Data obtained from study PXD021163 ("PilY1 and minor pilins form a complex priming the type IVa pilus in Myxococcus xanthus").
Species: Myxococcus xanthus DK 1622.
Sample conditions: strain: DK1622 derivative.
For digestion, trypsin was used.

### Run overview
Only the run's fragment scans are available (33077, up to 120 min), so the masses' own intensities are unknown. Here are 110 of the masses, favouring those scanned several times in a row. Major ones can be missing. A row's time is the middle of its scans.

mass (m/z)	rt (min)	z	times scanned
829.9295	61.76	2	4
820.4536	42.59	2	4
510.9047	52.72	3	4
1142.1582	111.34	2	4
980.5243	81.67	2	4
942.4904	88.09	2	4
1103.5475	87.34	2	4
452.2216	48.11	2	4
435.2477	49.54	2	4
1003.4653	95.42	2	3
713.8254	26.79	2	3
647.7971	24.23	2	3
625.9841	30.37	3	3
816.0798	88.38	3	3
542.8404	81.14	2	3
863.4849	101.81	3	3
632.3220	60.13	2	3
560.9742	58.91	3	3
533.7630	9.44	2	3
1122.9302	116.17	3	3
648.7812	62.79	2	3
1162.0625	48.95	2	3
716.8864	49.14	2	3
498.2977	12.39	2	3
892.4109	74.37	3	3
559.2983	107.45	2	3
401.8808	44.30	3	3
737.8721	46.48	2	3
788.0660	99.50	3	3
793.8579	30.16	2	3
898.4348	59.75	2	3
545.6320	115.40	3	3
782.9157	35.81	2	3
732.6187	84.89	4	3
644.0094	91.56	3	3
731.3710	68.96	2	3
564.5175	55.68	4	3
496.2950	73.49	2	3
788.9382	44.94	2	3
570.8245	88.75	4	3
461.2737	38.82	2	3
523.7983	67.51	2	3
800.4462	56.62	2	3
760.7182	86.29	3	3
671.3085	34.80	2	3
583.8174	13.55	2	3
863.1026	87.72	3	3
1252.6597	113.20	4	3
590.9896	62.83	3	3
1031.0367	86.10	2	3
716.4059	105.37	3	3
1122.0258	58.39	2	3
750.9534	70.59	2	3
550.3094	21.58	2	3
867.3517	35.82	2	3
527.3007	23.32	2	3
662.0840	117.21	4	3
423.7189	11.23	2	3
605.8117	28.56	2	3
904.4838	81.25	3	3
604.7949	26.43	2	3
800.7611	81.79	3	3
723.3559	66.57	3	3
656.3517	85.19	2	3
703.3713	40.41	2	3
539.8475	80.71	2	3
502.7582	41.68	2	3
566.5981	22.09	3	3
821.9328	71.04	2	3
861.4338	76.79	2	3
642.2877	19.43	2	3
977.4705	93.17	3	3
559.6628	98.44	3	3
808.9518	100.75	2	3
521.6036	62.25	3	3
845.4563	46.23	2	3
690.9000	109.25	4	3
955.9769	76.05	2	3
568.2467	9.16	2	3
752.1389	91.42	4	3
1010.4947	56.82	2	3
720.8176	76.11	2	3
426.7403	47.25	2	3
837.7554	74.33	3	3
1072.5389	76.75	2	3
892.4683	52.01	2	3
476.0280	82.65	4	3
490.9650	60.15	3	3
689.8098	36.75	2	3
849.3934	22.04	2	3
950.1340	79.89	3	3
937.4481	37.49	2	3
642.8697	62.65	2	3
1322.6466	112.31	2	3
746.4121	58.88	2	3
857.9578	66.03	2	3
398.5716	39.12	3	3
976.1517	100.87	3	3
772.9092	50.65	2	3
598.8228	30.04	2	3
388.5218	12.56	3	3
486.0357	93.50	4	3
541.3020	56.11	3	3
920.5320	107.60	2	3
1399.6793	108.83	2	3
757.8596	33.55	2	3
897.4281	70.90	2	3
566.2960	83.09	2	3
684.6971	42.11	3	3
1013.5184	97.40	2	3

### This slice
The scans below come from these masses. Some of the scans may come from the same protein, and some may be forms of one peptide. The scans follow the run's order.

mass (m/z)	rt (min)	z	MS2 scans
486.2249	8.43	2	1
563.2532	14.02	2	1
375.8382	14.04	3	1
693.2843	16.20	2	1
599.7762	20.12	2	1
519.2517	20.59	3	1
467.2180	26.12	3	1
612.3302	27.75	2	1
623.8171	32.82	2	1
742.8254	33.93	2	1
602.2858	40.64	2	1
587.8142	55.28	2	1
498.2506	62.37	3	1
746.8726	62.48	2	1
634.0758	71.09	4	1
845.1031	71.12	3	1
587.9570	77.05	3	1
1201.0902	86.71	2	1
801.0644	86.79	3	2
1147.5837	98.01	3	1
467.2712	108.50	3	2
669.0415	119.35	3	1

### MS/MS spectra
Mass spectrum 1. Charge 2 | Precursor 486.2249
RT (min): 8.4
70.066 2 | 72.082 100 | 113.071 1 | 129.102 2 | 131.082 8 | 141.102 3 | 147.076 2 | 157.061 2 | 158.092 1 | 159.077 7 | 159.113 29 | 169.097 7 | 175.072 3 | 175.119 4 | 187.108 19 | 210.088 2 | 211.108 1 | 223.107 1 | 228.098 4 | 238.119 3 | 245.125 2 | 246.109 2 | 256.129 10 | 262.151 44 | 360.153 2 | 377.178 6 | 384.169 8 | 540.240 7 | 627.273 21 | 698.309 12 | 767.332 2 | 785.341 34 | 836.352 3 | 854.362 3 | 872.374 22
What each peak is:
imm V: 72.08
int(SA-CO): 131.08
int(SS-CO): 147.08
int(SS-H2O): 157.06
y1-NH3+: 158.09
int(SA): 159.08
a2+: 159.11
b2-H2O+: 169.10
int(SS): 175.07
y1+: 175.12
b2+: 187.11
int(SSA-H2O): 228.10
y2-NH3+: 245.13
int(SSA): 246.11
b3-H2O+: 256.13
y2+: 262.15
y3-NH3+: 360.15
y3+: 377.18
y7-H2O++: 384.17
y4+: 540.24
y5+: 627.27
y6+: 698.31
y7-H2O+: 767.33
y7+: 785.34
y8-H2O+: 854.36
y8+: 872.37
Best candidate: VSSASYDSR (prob. 0.99)

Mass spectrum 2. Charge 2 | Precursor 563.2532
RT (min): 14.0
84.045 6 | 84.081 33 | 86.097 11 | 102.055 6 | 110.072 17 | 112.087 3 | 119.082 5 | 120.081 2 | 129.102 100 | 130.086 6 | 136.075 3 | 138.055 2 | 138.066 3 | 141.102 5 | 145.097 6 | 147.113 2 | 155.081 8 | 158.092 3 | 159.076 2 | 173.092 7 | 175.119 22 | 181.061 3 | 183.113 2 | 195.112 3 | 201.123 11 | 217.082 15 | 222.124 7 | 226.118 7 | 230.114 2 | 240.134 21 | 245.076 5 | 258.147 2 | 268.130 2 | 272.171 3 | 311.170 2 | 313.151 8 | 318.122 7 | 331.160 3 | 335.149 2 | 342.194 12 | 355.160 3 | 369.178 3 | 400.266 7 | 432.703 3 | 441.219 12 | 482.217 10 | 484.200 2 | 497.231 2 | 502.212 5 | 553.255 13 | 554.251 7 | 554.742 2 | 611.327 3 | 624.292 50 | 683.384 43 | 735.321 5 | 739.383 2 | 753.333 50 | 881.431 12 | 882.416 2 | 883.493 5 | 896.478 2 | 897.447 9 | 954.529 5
What each peak is:
imm E-H2O: 84.05
imm K-NH3: 84.08
imm E: 102.06
imm R-NH3: 112.09
imm F: 120.08
y1-NH3+: 158.09
y1+: 175.12
a2+: 217.08
b2+: 245.08
y2-NH3+: 318.12
y2+: 335.15
b3-H2O+: 355.16
y7-NH3++: 432.70
y7++: 441.22
y3+: 482.22
b4-H2O+: 484.20
y8-NH3++: 497.23
b4+: 502.21
y4+: 553.26
p-H2O++: 554.25
p-NH3++: 554.74
y5+: 624.29
y6-H2O+: 735.32
y6+: 753.33
y7+: 881.43
Best candidate: DEKEAAFC(+57.02)R (prob. 0.99)
Probable co-eluting peptide: ATASLPADKPR/2 at m/z 563.81, with b2+ 173.09, y2+ 272.17, b4+ 331.16, y3+ 400.27, y6+ 683.38, y8+ 883.49

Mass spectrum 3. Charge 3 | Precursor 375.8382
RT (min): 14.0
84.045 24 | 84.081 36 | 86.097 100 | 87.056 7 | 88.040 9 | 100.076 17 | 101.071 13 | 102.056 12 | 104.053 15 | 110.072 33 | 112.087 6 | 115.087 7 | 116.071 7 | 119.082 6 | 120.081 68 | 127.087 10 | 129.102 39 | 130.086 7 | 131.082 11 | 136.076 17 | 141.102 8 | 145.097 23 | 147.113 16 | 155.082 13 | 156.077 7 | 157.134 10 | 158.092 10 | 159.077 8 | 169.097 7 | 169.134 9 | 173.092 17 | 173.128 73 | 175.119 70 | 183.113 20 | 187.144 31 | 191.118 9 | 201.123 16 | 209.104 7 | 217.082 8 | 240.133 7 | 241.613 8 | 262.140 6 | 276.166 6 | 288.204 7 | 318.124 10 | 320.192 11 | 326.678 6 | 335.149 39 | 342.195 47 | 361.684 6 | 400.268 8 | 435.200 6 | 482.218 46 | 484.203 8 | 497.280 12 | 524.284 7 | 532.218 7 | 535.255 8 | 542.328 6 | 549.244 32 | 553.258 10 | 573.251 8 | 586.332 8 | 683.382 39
Same neutral mass as scan 2, at another charge and at about the same time. Shared peaks include that scan's y1+, y2+, y3+ and y4+.
What each peak is:
imm E-H2O: 84.05
imm K-NH3: 84.08
a1+: 88.04
imm E: 102.06
imm R-NH3: 112.09
imm F: 120.08
y1-NH3+: 158.09
y1+: 175.12
a2+: 217.08
y3++: 241.61
y2-NH3+: 318.12
y2+: 335.15
y3+: 482.22
b4-H2O+: 484.20
y4+: 553.26
b5+: 573.25
Best candidate: DEKEAAFC(+57.02)R (prob. 0.99)

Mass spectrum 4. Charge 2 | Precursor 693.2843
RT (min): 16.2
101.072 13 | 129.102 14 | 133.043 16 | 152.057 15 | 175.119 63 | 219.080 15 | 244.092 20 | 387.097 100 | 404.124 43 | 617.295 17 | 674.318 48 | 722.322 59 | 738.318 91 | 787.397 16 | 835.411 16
What each peak is:
a1+: 101.07
imm C(cam): 133.04
y1+: 175.12
b2+: 244.09
b3-NH3+: 387.10
b3+: 404.12
y7+: 722.32
y8+: 835.41
Best candidate: QDC(+57.02)M(+15.99)IGSSGQMR (prob. 0.85)

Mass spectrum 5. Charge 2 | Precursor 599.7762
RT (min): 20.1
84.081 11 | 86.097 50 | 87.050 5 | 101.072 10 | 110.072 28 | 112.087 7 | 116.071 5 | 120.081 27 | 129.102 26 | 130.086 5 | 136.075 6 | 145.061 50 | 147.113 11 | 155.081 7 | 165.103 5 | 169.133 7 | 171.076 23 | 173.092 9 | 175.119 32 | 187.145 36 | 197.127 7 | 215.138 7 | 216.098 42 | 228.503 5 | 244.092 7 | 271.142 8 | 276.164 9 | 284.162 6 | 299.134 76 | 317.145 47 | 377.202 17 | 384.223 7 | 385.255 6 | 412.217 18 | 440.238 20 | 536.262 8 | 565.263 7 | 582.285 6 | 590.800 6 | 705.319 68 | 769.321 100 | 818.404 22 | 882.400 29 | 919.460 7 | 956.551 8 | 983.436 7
What each peak is:
imm K-NH3: 84.08
imm L/I: 86.10
y1-H2O+: 129.10
y1-NH3+: 130.09
b2+: 145.06
y1+: 147.11
int(AT-H2O): 155.08
int(AT): 173.09
int(TI-CO): 187.15
int(TI-H2O): 197.13
int(TI): 215.14
b3+: 216.10
b4-H2O+: 299.13
b4+: 317.15
y3+: 377.20
b5-H2O+: 412.22
y5+: 565.26
y7-CH4SO+: 705.32
y7+: 769.32
y8-CH4SO+: 818.40
y8+: 882.40
Best candidate: SGATIGM(+15.99)GMTEK (prob. 0.95); SGATIGMGM(+15.99)TEK (prob. 0.05)
The peaks do not settle the modification site.

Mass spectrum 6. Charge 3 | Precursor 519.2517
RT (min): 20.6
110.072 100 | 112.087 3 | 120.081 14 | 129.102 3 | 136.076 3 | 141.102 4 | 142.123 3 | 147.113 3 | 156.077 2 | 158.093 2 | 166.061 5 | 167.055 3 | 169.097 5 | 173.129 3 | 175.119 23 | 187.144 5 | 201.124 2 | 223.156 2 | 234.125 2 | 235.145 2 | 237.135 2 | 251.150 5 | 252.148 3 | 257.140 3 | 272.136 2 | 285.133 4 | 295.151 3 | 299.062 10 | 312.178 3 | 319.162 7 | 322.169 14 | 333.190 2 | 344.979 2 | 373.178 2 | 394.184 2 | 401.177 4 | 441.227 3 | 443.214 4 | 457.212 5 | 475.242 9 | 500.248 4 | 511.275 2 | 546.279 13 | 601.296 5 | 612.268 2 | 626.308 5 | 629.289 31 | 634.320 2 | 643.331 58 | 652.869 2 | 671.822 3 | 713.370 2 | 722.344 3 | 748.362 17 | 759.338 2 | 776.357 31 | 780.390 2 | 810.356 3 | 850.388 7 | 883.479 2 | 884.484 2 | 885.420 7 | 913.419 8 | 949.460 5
What each peak is:
imm H: 110.07
imm R-NH3: 112.09
imm F: 120.08
imm Y: 136.08
int(PA-CO): 141.10
y1-NH3+: 158.09
int(PA): 169.10
y1+: 175.12
int(FH-CO): 257.14
b2+: 272.14
int(FH): 285.13
y2-NH3+: 295.15
y2+: 312.18
y5++: 322.17
b3+: 401.18
b7++: 457.21
y3+: 475.24
b4+: 500.25
y4+: 546.28
a5+: 601.30
b5-NH3+: 612.27
y5-NH3+: 626.31
b5+: 629.29
y5+: 643.33
a6+: 748.36
b6-NH3+: 759.34
b6+: 776.36
y6+: 780.39
a7+: 885.42
b7+: 913.42
Best candidate: RDEVEFHPAYHR (prob. 0.99)

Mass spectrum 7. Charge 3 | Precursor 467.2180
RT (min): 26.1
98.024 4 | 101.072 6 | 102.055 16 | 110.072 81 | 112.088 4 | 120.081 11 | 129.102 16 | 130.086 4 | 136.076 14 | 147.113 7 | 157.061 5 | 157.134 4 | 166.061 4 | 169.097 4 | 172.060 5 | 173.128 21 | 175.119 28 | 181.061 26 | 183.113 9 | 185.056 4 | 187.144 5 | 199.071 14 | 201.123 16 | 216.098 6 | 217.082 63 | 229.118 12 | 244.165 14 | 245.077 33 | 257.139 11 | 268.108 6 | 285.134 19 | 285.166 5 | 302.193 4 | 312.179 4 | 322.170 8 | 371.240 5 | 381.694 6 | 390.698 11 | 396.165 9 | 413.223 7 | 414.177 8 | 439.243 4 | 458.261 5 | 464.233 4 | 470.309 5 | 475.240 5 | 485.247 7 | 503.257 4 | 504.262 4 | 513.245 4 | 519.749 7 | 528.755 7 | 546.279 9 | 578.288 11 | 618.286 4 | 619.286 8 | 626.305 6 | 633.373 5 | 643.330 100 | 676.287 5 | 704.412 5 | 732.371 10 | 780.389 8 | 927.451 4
Relative to scan 6, the neutral mass is about 156.10 Da lighter. Recurring here: that scan's y1+, y2+, y3+, y4+, y5+, y5++ and y6+. Shifted by that mass: scan 6's b3+ to 245.08 (b2+ here).
What each peak is:
imm E: 102.06
imm H: 110.07
imm R-NH3: 112.09
imm F: 120.08
imm Y: 136.08
int(PA): 169.10
y1+: 175.12
int(EV-CO): 201.12
a2+: 217.08
int(EV): 229.12
b2+: 245.08
int(FH-CO): 257.14
int(FH): 285.13
y2+: 312.18
y5++: 322.17
y6++: 390.70
int(EFH-H2O): 396.17
int(EFH): 414.18
y7++: 464.23
y3+: 475.24
int(VEFH): 513.25
y8-H2O++: 519.75
y8++: 528.76
y4+: 546.28
y9++: 578.29
y5-NH3+: 626.31
y5+: 643.33
y6+: 780.39
y7+: 927.45
Best candidate: DEVEFHPAYHR (prob. 0.99)
Probable co-eluting peptide: QTAYVVPR/2 at m/z 467.26, with y3+ 371.24, y4+ 470.31, y5+ 633.37, y6+ 704.41

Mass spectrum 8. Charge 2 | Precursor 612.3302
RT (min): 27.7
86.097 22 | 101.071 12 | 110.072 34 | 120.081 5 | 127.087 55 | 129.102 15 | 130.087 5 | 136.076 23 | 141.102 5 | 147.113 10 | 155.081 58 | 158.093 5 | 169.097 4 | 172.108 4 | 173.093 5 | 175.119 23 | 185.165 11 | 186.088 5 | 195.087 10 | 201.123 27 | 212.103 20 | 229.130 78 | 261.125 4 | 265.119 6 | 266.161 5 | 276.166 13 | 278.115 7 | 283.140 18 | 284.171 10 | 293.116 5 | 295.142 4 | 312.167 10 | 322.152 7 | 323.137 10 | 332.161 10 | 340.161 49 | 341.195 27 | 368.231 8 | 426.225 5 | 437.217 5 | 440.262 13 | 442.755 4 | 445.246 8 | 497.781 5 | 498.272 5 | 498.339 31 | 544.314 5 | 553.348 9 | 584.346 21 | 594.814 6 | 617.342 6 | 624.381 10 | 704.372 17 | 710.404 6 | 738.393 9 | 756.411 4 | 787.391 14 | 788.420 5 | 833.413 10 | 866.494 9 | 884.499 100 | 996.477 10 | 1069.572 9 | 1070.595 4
What each peak is:
imm L/I: 86.10
imm Q: 101.07
imm H: 110.07
a2+: 127.09
y1-H2O+: 129.10
y1-NH3+: 130.09
imm Y: 136.08
y1+: 147.11
b2+: 155.08
int(GQ-CO): 158.09
int(GQ): 186.09
int(GH): 195.09
b3+: 212.10
int(PY): 261.13
y2-H2O+: 266.16
int(PGQ): 283.14
y2+: 284.17
a4+: 312.17
b4-H2O+: 322.15
b4-NH3+: 323.14
int(PYA): 332.16
b4+: 340.16
y3+: 341.20
b5+: 437.22
y4+: 440.26
y8++: 442.76
int(PYAL): 445.25
y9-NH3++: 498.27
int(PYALV): 544.31
y5+: 553.35
y6+: 624.38
y8+: 884.50
y10+: 1069.57
Best candidate: GPGQPYALVGHK (prob. 0.99)

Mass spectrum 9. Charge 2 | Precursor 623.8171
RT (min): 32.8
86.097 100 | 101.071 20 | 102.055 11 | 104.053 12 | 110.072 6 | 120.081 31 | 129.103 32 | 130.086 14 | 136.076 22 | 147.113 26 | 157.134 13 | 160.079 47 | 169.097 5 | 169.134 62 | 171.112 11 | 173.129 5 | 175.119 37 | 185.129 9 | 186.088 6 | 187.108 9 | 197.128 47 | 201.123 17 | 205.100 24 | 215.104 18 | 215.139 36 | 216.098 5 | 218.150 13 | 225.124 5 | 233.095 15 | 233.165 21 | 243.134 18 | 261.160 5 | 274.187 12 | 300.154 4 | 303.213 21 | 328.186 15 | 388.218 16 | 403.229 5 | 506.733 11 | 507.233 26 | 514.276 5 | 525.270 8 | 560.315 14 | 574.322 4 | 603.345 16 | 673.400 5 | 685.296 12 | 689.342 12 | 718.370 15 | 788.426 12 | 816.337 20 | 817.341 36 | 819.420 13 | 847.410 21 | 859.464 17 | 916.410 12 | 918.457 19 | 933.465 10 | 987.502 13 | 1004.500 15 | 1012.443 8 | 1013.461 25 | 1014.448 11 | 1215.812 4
What each peak is:
imm L/I: 86.10
a1+: 102.06
y1+: 175.12
a2+: 215.14
b2-H2O+: 225.12
b2+: 243.13
y2+: 274.19
y3+: 403.23
y5+: 603.35
y6+: 718.37
y7+: 819.42
y8+: 933.47
y9+: 1004.50
Best candidate: ELANTDSLEVR (prob. 0.99)

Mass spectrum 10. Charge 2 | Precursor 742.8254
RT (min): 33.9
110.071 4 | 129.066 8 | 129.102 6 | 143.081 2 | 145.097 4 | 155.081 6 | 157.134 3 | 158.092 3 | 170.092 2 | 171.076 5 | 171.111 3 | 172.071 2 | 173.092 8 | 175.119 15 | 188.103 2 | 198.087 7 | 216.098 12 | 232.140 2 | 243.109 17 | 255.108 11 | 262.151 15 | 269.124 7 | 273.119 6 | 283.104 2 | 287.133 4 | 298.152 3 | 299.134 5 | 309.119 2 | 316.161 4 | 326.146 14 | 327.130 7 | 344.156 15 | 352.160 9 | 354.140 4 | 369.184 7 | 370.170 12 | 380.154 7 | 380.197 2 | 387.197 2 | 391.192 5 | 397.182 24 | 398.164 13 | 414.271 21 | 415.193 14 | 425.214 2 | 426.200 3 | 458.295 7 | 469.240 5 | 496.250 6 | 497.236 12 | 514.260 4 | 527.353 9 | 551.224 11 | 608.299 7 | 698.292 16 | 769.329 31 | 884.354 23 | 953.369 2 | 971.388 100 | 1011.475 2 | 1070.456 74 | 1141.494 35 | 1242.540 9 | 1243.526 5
What each peak is:
b2+: 129.07
int(TA-CO): 145.10
int(TA-H2O): 155.08
y1-NH3+: 158.09
int(AV): 171.11
int(GN): 172.07
int(TA): 173.09
y1+: 175.12
int(NT-CO): 188.10
int(NT-H2O): 198.09
int(NT): 216.10
b3+: 243.11
int(GNT-H2O): 255.11
y2+: 262.15
int(NTA-H2O): 269.12
int(GNT): 273.12
int(NTA): 287.13
a4+: 316.16
b4-H2O+: 326.15
b4-NH3+: 327.13
b4+: 344.16
a5+: 387.20
y3+: 391.19
b5-H2O+: 397.18
b5-NH3+: 398.16
b5+: 415.19
b6-H2O+: 496.25
b6-NH3+: 497.24
b6+: 514.26
y4+: 551.22
y5+: 698.29
y6+: 769.33
y7+: 884.35
y8-H2O+: 953.37
y8+: 971.39
y9+: 1070.46
y10+: 1141.49
y11+: 1242.54
Best candidate: AGNTAVSDAFC(+57.02)ESR (prob. 0.99)

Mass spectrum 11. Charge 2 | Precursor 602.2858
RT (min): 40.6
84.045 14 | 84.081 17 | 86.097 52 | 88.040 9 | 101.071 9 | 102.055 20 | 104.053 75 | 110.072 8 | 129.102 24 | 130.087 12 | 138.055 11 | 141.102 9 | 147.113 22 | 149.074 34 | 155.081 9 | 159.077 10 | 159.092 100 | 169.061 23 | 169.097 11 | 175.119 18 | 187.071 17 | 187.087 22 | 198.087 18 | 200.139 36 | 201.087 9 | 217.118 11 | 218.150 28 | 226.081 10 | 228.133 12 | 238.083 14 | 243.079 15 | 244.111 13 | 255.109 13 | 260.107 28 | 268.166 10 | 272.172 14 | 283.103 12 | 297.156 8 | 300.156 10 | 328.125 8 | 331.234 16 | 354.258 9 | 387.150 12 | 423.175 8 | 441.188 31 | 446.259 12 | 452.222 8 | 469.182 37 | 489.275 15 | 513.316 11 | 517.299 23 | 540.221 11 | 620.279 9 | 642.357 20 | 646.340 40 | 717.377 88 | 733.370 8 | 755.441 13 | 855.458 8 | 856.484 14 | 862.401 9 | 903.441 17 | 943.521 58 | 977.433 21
What each peak is:
imm E-H2O: 84.05
imm K-NH3: 84.08
imm L/I: 86.10
imm D: 88.04
a1+: 102.06
y1-H2O+: 129.10
y1-NH3+: 130.09
y1+: 147.11
a2+: 159.08
imm W: 159.09
b2-H2O+: 169.06
b2+: 187.07
y2-H2O+: 200.14
int(AE): 201.09
y2+: 218.15
b3-H2O+: 226.08
b4-H2O+: 283.10
int(ADL): 300.16
y3+: 331.23
int(AEAD): 387.15
y4+: 446.26
b5-H2O+: 469.18
y5+: 517.30
b6-H2O+: 540.22
y6+: 646.34
y7+: 717.38
Best candidate: EGGGWAEADLAK (prob. 0.99)
Probable co-eluting peptide: MQSTLEQLPR/2 at m/z 601.81, with y1+ 175.12, b2+ 260.11, y2+ 272.17, y4+ 513.32, y5+ 642.36, y6+ 755.44, y7+ 856.48, y8+ 943.52

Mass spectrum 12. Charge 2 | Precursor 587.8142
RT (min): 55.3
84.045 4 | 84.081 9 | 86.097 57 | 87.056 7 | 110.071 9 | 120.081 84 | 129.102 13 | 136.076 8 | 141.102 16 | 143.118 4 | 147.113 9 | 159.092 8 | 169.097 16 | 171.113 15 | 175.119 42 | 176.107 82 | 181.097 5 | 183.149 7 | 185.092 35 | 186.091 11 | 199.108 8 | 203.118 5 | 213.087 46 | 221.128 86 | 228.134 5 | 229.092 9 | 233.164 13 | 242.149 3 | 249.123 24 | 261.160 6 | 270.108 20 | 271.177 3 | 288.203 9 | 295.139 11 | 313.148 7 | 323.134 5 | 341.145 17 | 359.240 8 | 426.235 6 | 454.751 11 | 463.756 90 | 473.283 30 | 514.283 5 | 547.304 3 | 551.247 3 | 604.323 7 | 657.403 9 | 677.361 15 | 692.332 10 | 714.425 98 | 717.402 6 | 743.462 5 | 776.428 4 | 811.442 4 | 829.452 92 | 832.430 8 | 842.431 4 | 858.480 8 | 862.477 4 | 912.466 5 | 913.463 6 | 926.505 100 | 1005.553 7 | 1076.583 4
What each peak is:
imm L/I: 86.10
imm N: 87.06
imm F: 120.08
int(TP-CO): 171.11
y1+: 175.12
int(TP-H2O): 181.10
int(PD-CO): 185.09
int(TP): 199.11
int(PD): 213.09
a2+: 221.13
int(LN): 228.13
int(GAL): 242.15
b2+: 249.12
int(PDG): 270.11
y2-NH3+: 271.18
y2+: 288.20
int(PDGA): 341.15
y3+: 359.24
y9-H2O++: 454.75
y9++: 463.76
y4+: 473.28
y10++: 514.28
y6+: 657.40
y7+: 714.43
y8-H2O+: 811.44
y8+: 829.45
y9+: 926.51
Best candidate: FTPDGALNAIR (prob. 0.99)

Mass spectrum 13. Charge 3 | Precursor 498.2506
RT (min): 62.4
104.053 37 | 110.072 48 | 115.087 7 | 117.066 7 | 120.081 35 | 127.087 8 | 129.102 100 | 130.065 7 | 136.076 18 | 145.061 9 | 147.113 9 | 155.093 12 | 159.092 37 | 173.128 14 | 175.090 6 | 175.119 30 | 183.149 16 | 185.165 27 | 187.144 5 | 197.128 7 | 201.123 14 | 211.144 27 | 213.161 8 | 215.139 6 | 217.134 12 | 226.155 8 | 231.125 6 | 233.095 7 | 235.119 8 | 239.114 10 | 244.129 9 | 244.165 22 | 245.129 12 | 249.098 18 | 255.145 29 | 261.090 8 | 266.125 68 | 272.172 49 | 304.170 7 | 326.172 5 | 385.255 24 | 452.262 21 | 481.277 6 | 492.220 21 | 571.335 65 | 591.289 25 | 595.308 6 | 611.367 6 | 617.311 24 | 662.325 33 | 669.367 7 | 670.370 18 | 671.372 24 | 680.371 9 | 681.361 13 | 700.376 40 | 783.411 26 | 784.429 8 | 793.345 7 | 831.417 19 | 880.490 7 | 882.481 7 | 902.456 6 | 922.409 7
What each peak is:
imm M: 104.05
imm H: 110.07
imm W: 159.09
y1+: 175.12
int(LP-CO): 183.15
int(LP): 211.14
int(ME-CO): 233.10
b2-NH3+: 249.10
y2-NH3+: 255.15
int(ME): 261.09
b2+: 266.13
y2+: 272.17
int(PEV): 326.17
y3+: 385.26
b4+: 492.22
y4+: 571.34
b5+: 591.29
b6+: 662.33
y5+: 700.38
y6+: 831.42
y7+: 902.46
b8+: 922.41
Best candidate: HQPEVAMEWLPR (prob. 0.99)

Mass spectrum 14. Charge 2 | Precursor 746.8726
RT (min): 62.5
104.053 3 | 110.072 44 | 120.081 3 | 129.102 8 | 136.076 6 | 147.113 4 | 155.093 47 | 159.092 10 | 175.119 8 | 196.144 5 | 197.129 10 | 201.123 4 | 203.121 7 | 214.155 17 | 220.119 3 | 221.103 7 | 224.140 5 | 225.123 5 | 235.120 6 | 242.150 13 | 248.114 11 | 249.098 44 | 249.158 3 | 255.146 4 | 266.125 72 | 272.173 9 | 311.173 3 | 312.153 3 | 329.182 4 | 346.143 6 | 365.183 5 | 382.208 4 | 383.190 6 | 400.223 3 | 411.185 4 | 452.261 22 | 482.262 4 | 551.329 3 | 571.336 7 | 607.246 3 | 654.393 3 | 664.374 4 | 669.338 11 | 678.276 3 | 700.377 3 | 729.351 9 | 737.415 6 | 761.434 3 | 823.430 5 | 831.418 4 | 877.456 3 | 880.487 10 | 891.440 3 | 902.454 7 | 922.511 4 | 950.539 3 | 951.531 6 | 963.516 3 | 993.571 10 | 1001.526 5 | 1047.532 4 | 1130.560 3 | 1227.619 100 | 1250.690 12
Same neutral mass as scan 13, at another charge and at about the same time. Recurring here: scan 13's b2+, y1+, y2+, y4+, y5+, y6+ and y7+.
What each peak is:
imm M: 104.05
imm H: 110.07
imm W: 159.09
y1+: 175.12
b2-H2O+: 248.11
b2-NH3+: 249.10
y2-NH3+: 255.15
b2+: 266.13
y2+: 272.17
y4+: 571.34
y11-H2O++: 669.34
y5+: 700.38
y6+: 831.42
y7+: 902.45
y8+: 1001.53
y9+: 1130.56
y10+: 1227.62
Best candidate: HQPEVAMEWLPR (prob. 0.99)

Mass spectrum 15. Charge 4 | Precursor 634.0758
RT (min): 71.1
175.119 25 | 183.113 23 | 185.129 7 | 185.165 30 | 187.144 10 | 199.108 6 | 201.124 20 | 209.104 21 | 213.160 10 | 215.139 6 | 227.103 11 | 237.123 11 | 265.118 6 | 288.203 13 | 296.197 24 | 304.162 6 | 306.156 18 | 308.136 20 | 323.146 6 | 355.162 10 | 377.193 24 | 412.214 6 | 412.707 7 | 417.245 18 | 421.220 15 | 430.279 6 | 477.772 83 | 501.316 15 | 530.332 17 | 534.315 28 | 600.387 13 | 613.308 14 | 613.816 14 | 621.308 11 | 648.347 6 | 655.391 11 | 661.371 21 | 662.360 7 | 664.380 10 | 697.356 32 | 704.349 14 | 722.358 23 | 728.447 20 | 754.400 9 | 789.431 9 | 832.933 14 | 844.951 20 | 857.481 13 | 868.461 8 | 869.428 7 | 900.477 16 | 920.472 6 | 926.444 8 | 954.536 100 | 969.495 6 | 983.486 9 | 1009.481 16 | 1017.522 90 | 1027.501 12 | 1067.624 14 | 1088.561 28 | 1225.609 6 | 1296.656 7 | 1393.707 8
What each peak is:
y1+: 175.12
y2+: 304.16
int(PAH): 306.16
int(HGQ): 323.15
int(PAHA): 377.19
y3+: 417.25
y4+: 530.33
y10++: 613.31
b7+: 621.31
y5+: 661.37
y12++: 697.36
b8-H2O+: 704.35
b8+: 722.36
y6+: 789.43
y15++: 832.93
b9+: 869.43
y7+: 920.47
b10+: 926.44
b11-H2O+: 1009.48
y8+: 1017.52
b11+: 1027.50
y9+: 1088.56
y10+: 1225.61
y11+: 1296.66
y12+: 1393.71
Best candidate: LGGAHGQTFGTLPAHAPMQMLIER (prob. 0.99)

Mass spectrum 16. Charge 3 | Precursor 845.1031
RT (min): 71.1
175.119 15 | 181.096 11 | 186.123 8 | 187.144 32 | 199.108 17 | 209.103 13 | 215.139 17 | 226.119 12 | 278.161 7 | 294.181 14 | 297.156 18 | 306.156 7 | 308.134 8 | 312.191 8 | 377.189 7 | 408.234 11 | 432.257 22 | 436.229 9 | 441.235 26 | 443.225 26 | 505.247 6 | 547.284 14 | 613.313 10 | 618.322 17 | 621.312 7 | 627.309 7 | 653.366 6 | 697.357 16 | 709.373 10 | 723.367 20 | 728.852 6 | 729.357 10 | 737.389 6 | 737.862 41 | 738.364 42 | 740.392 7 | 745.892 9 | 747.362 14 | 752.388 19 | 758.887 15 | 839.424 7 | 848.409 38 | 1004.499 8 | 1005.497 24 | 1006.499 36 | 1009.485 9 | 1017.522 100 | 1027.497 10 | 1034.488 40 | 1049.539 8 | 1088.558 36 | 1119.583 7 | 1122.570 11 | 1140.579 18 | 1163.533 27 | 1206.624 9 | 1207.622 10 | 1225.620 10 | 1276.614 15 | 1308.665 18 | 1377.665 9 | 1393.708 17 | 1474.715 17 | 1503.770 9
The same neutral mass as scan 15, at another charge and at about the same time. The peaks in common include that scan's b11+, y1+, y8+, y9+, y10+, y10++, y12+ and y12++.
What each peak is:
y1+: 175.12
int(TLP-H2O): 294.18
int(PAH): 306.16
int(TLP): 312.19
a5+: 408.23
b5+: 436.23
b11-H2O++: 505.25
y10++: 613.31
b7+: 621.31
y12++: 697.36
b15++: 723.37
b16++: 758.89
p-NH3+++: 839.42
b11-H2O+: 1009.49
y8+: 1017.52
b11+: 1027.50
y19++: 1049.54
y9+: 1088.56
b12-H2O+: 1122.57
b12+: 1140.58
y10+: 1225.62
b14+: 1308.67
y12+: 1393.71
Best candidate: LGGAHGQTFGTLPAHAPMQMLIER (prob. 0.90)

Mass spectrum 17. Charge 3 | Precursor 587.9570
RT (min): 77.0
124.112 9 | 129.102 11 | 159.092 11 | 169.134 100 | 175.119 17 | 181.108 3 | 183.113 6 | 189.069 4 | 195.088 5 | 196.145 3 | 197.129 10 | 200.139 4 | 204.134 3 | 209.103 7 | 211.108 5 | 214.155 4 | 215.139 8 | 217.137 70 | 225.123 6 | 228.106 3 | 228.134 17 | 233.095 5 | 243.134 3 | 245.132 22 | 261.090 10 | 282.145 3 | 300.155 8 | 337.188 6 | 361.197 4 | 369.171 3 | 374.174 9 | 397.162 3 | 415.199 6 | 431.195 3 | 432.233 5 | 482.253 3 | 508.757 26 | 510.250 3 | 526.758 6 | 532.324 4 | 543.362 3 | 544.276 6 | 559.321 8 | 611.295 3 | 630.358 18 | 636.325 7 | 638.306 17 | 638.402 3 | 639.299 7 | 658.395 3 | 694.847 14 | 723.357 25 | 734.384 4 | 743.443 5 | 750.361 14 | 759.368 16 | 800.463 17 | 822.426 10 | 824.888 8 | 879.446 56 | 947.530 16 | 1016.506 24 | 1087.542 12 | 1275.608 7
What each peak is:
imm W: 159.09
y1+: 175.12
int(AH-CO): 181.11
int(GM): 189.07
int(HG): 195.09
int(AH): 209.10
int(EL-CO): 215.14
a2+: 217.14
int(EL-H2O): 225.12
int(ME-CO): 233.10
int(EL): 243.13
b2+: 245.13
int(ME): 261.09
int(ELG-H2O): 282.15
int(ELG): 300.16
y2+: 361.20
b3+: 374.17
int(GMAH): 397.16
int(MELG): 431.20
y3+: 432.23
y9++: 508.76
b5+: 544.28
y5+: 636.33
y12++: 638.31
y13++: 694.85
y6+: 723.36
y14-H2O++: 750.36
y14++: 759.37
y7+: 822.43
y15++: 824.89
y8+: 879.45
y9+: 1016.51
y10+: 1087.54
y12+: 1275.61
Best candidate: LMELGMAHGVSGFAWR (prob. 0.99)

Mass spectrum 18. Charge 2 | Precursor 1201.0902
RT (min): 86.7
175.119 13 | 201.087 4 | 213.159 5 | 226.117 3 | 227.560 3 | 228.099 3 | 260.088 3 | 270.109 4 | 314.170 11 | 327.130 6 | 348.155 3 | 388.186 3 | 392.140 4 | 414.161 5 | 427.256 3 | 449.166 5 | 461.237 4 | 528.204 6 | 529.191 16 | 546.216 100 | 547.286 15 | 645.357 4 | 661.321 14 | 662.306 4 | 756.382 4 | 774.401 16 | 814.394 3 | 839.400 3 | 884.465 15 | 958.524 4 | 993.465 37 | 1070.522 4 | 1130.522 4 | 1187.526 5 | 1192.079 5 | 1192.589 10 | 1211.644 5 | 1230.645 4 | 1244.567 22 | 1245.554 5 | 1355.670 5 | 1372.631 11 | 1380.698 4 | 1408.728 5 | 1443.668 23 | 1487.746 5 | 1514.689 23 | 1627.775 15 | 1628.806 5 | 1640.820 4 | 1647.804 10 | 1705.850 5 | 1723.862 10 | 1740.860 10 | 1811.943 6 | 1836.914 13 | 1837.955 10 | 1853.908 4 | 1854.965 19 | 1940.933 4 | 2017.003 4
What each peak is:
y1+: 175.12
b2+: 201.09
b3+: 314.17
int(FAE): 348.16
int(AELL): 427.26
b4+: 461.24
y5+: 547.29
b6+: 661.32
y6+: 662.31
b7-H2O+: 756.38
b7+: 774.40
y16++: 814.39
b9+: 958.52
y9+: 993.47
y10+: 1130.52
y11+: 1187.53
p-H2O++: 1192.08
p-NH3++: 1192.59
y12+: 1244.57
y13+: 1372.63
b14+: 1408.73
y14+: 1443.67
b15-H2O+: 1487.75
y15+: 1514.69
y16+: 1627.78
y17-NH3+: 1723.86
y17+: 1740.86
b18-H2O+: 1836.91
y19+: 1940.93
Best candidate: EALFAELLAAQGGHPAYDEATAR (prob. 0.99)

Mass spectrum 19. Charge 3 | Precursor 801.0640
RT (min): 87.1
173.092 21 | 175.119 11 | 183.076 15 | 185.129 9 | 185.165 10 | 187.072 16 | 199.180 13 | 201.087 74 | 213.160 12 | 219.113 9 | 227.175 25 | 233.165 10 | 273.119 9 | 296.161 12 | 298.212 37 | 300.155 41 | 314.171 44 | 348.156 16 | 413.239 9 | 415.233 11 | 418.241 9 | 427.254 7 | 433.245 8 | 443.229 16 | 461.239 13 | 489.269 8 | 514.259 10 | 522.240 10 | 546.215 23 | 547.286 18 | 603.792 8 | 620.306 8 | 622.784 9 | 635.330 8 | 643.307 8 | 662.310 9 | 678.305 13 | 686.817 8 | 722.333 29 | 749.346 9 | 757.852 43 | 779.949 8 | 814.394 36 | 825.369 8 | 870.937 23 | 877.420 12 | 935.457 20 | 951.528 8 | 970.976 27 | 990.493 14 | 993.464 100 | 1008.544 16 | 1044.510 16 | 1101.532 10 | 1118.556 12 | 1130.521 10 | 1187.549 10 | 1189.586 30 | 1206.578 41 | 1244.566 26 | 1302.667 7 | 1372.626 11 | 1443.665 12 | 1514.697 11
The same neutral mass as scan 18, in a different charge state and at about the same time. Recurring here: that scan's y9+, y10+, y11+, y12+, y13+, y14+, y15+ and y16++.
What each peak is:
a2+: 173.09
y1+: 175.12
b2-H2O+: 183.08
int(AL): 185.13
int(LL-CO): 199.18
b2+: 201.09
int(FA): 219.11
int(LL): 227.18
b3-H2O+: 296.16
int(LLA): 298.21
b3+: 314.17
int(FAE): 348.16
y4+: 418.24
int(AELL): 427.25
a4+: 433.25
b4-H2O+: 443.23
b4+: 461.24
y5+: 547.29
y12++: 622.78
b6-H2O+: 643.31
y6+: 662.31
y13-NH3++: 678.31
y13++: 686.82
y14++: 722.33
y15-NH3++: 749.35
y15++: 757.85
y16++: 814.39
y7+: 825.37
y17++: 870.94
y18++: 935.46
y19++: 970.98
y9+: 993.46
y20++: 1044.51
y10+: 1130.52
y11+: 1187.55
y12+: 1244.57
y13+: 1372.63
y14+: 1443.67
y15+: 1514.70
Best candidate: EALFAELLAAQGGHPAYDEATAR (prob. 0.99)

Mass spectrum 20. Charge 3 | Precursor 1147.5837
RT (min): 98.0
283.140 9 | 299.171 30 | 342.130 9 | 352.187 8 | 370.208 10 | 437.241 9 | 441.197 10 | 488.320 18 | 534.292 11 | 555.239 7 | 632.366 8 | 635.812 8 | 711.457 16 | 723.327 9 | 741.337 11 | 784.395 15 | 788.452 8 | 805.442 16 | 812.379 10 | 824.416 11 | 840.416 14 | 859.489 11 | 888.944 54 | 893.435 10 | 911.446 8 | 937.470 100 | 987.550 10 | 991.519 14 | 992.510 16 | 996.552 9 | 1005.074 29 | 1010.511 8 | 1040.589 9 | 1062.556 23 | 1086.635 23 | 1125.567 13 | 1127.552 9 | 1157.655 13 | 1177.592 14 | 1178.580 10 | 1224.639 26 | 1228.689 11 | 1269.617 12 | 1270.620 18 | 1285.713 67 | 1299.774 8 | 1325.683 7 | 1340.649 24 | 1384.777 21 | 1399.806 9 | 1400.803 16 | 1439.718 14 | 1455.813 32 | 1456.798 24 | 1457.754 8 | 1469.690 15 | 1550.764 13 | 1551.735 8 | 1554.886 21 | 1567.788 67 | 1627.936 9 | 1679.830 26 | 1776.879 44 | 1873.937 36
What each peak is:
b3+: 299.17
b4+: 370.21
int(PPLE): 437.24
y4+: 488.32
int(PPPLE): 534.29
b15++: 784.40
y7+: 805.44
b16-NH3++: 824.42
y14++: 840.42
y15++: 888.94
y16++: 937.47
y8+: 991.52
y9+: 1062.56
b11+: 1125.57
y10+: 1177.59
b12+: 1224.64
b13+: 1325.68
y11+: 1340.65
b14+: 1439.72
y12+: 1469.69
b15-NH3+: 1550.76
b15+: 1567.79
y14+: 1679.83
y15+: 1776.88
y16+: 1873.94
Best candidate: NAIAAGFLTHEVTNQPPPLEYDAWTTDTVLR (prob. 0.90)

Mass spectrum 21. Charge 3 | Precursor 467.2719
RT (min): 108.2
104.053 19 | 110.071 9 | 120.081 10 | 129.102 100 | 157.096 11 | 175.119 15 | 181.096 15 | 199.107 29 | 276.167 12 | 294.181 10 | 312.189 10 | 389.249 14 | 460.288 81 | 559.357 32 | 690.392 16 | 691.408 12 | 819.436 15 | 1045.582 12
What each peak is:
imm M: 104.05
a2+: 129.10
b2+: 157.10
y1+: 175.12
int(PT-H2O): 181.10
int(PT): 199.11
y2+: 276.17
int(PTI-H2O): 294.18
int(PTI): 312.19
y3+: 389.25
y4+: 460.29
y5+: 559.36
y6+: 690.39
y7+: 819.44
Best candidate: GVPTILEMVALTR (prob. 0.99)

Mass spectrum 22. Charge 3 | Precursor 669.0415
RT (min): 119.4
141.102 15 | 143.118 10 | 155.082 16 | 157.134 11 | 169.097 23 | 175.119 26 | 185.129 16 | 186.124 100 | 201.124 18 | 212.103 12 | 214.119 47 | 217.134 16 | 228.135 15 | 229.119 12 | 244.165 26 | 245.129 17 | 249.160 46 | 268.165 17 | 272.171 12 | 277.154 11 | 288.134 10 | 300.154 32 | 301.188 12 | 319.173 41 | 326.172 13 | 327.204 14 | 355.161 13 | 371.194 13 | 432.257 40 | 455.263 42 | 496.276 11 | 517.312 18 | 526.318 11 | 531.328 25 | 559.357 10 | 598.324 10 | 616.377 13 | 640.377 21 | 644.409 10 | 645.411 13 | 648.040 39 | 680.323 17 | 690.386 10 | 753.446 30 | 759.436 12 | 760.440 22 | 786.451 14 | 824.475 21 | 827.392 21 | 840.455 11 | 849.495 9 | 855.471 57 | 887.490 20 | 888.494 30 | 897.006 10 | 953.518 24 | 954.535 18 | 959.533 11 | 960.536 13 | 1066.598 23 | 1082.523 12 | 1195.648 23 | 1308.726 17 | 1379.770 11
What each peak is:
y1+: 175.12
a2+: 186.12
b2+: 214.12
int(LAD): 300.15
b3+: 327.20
int(ADLA): 371.19
y5+: 517.31
y11++: 598.32
y6+: 616.38
y13++: 690.39
y7+: 753.45
y8+: 824.48
b17++: 887.49
y9+: 953.52
y10+: 1066.60
y11+: 1195.65
y12+: 1308.73
y13+: 1379.77
Best candidate: NVLADLALELEAHVALTGR (prob. 0.99)

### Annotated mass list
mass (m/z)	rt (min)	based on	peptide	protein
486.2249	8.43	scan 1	VSSASYDSR	Acyl-CoA dehydrogenase (Q1CVZ9)
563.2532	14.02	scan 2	DEKEAAFC(+57.02)R	Acyl-CoA dehydrogenase (Q1CVZ9)
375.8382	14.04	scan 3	DEKEAAFC(+57.02)R	Acyl-CoA dehydrogenase (Q1CVZ9)
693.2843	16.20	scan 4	QDC(+57.02)M(+15.99)IGSSGQMR	Acyl-CoA dehydrogenase (Q1CVZ9)
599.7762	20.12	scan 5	SGATIGM(+15.99)GMTEK (site uncertain)	Acyl-CoA dehydrogenase (Q1CVZ9)
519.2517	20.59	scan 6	RDEVEFHPAYHR	Acyl-CoA dehydrogenase (Q1CVZ9)
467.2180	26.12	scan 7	DEVEFHPAYHR	Acyl-CoA dehydrogenase (Q1CVZ9)
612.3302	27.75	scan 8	GPGQPYALVGHK	Acyl-CoA dehydrogenase (Q1CVZ9)
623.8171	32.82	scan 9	ELANTDSLEVR	Acyl-CoA dehydrogenase (Q1CVZ9)
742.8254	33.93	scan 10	AGNTAVSDAFC(+57.02)ESR	Acyl-CoA dehydrogenase (Q1CVZ9)
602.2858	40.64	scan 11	EGGGWAEADLAK	Acyl-CoA dehydrogenase (Q1CVZ9)
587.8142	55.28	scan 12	FTPDGALNAIR	Acyl-CoA dehydrogenase (Q1CVZ9)
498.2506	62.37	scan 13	HQPEVAMEWLPR	Acyl-CoA dehydrogenase (Q1CVZ9)
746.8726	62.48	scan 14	HQPEVAMEWLPR	Acyl-CoA dehydrogenase (Q1CVZ9)
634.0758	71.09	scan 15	LGGAHGQTFGTLPAHAPMQMLIER	Acyl-CoA dehydrogenase (Q1CVZ9)
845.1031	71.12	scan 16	LGGAHGQTFGTLPAHAPMQMLIER	Acyl-CoA dehydrogenase (Q1CVZ9)
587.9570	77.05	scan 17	LMELGMAHGVSGFAWR	Acyl-CoA dehydrogenase (Q1CVZ9)
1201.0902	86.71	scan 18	EALFAELLAAQGGHPAYDEATAR	Acyl-CoA dehydrogenase (Q1CVZ9)
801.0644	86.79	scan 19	EALFAELLAAQGGHPAYDEATAR	Acyl-CoA dehydrogenase (Q1CVZ9)
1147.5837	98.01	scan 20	NAIAAGFLTHEVTNQPPPLEYDAWTTDTVLR	Acyl-CoA dehydrogenase (Q1CVZ9)
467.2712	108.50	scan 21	GVPTILEMVALTR	Acyl-CoA dehydrogenase (Q1CVZ9)
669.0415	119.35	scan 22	NVLADLALELEAHVALTGR	Acyl-CoA dehydrogenase (Q1CVZ9)

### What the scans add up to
- Scans 1, 2, 3, 4, 5, 6, 7, 8, 9, 10, 11, 12, 13, 14, 15, 16, 17, 18, 19, 20, 21 and 22: 18 peptides of Acyl-CoA dehydrogenase (MXAN_7311, Q1CVZ9). These scans cover residues 5-35, 41-52, 85-112, 153-173, 181-192, 213-224, 253-263, 297-321, 349-367, 378-386, 458-480, 484-494 and 514-551 of its 558 residues.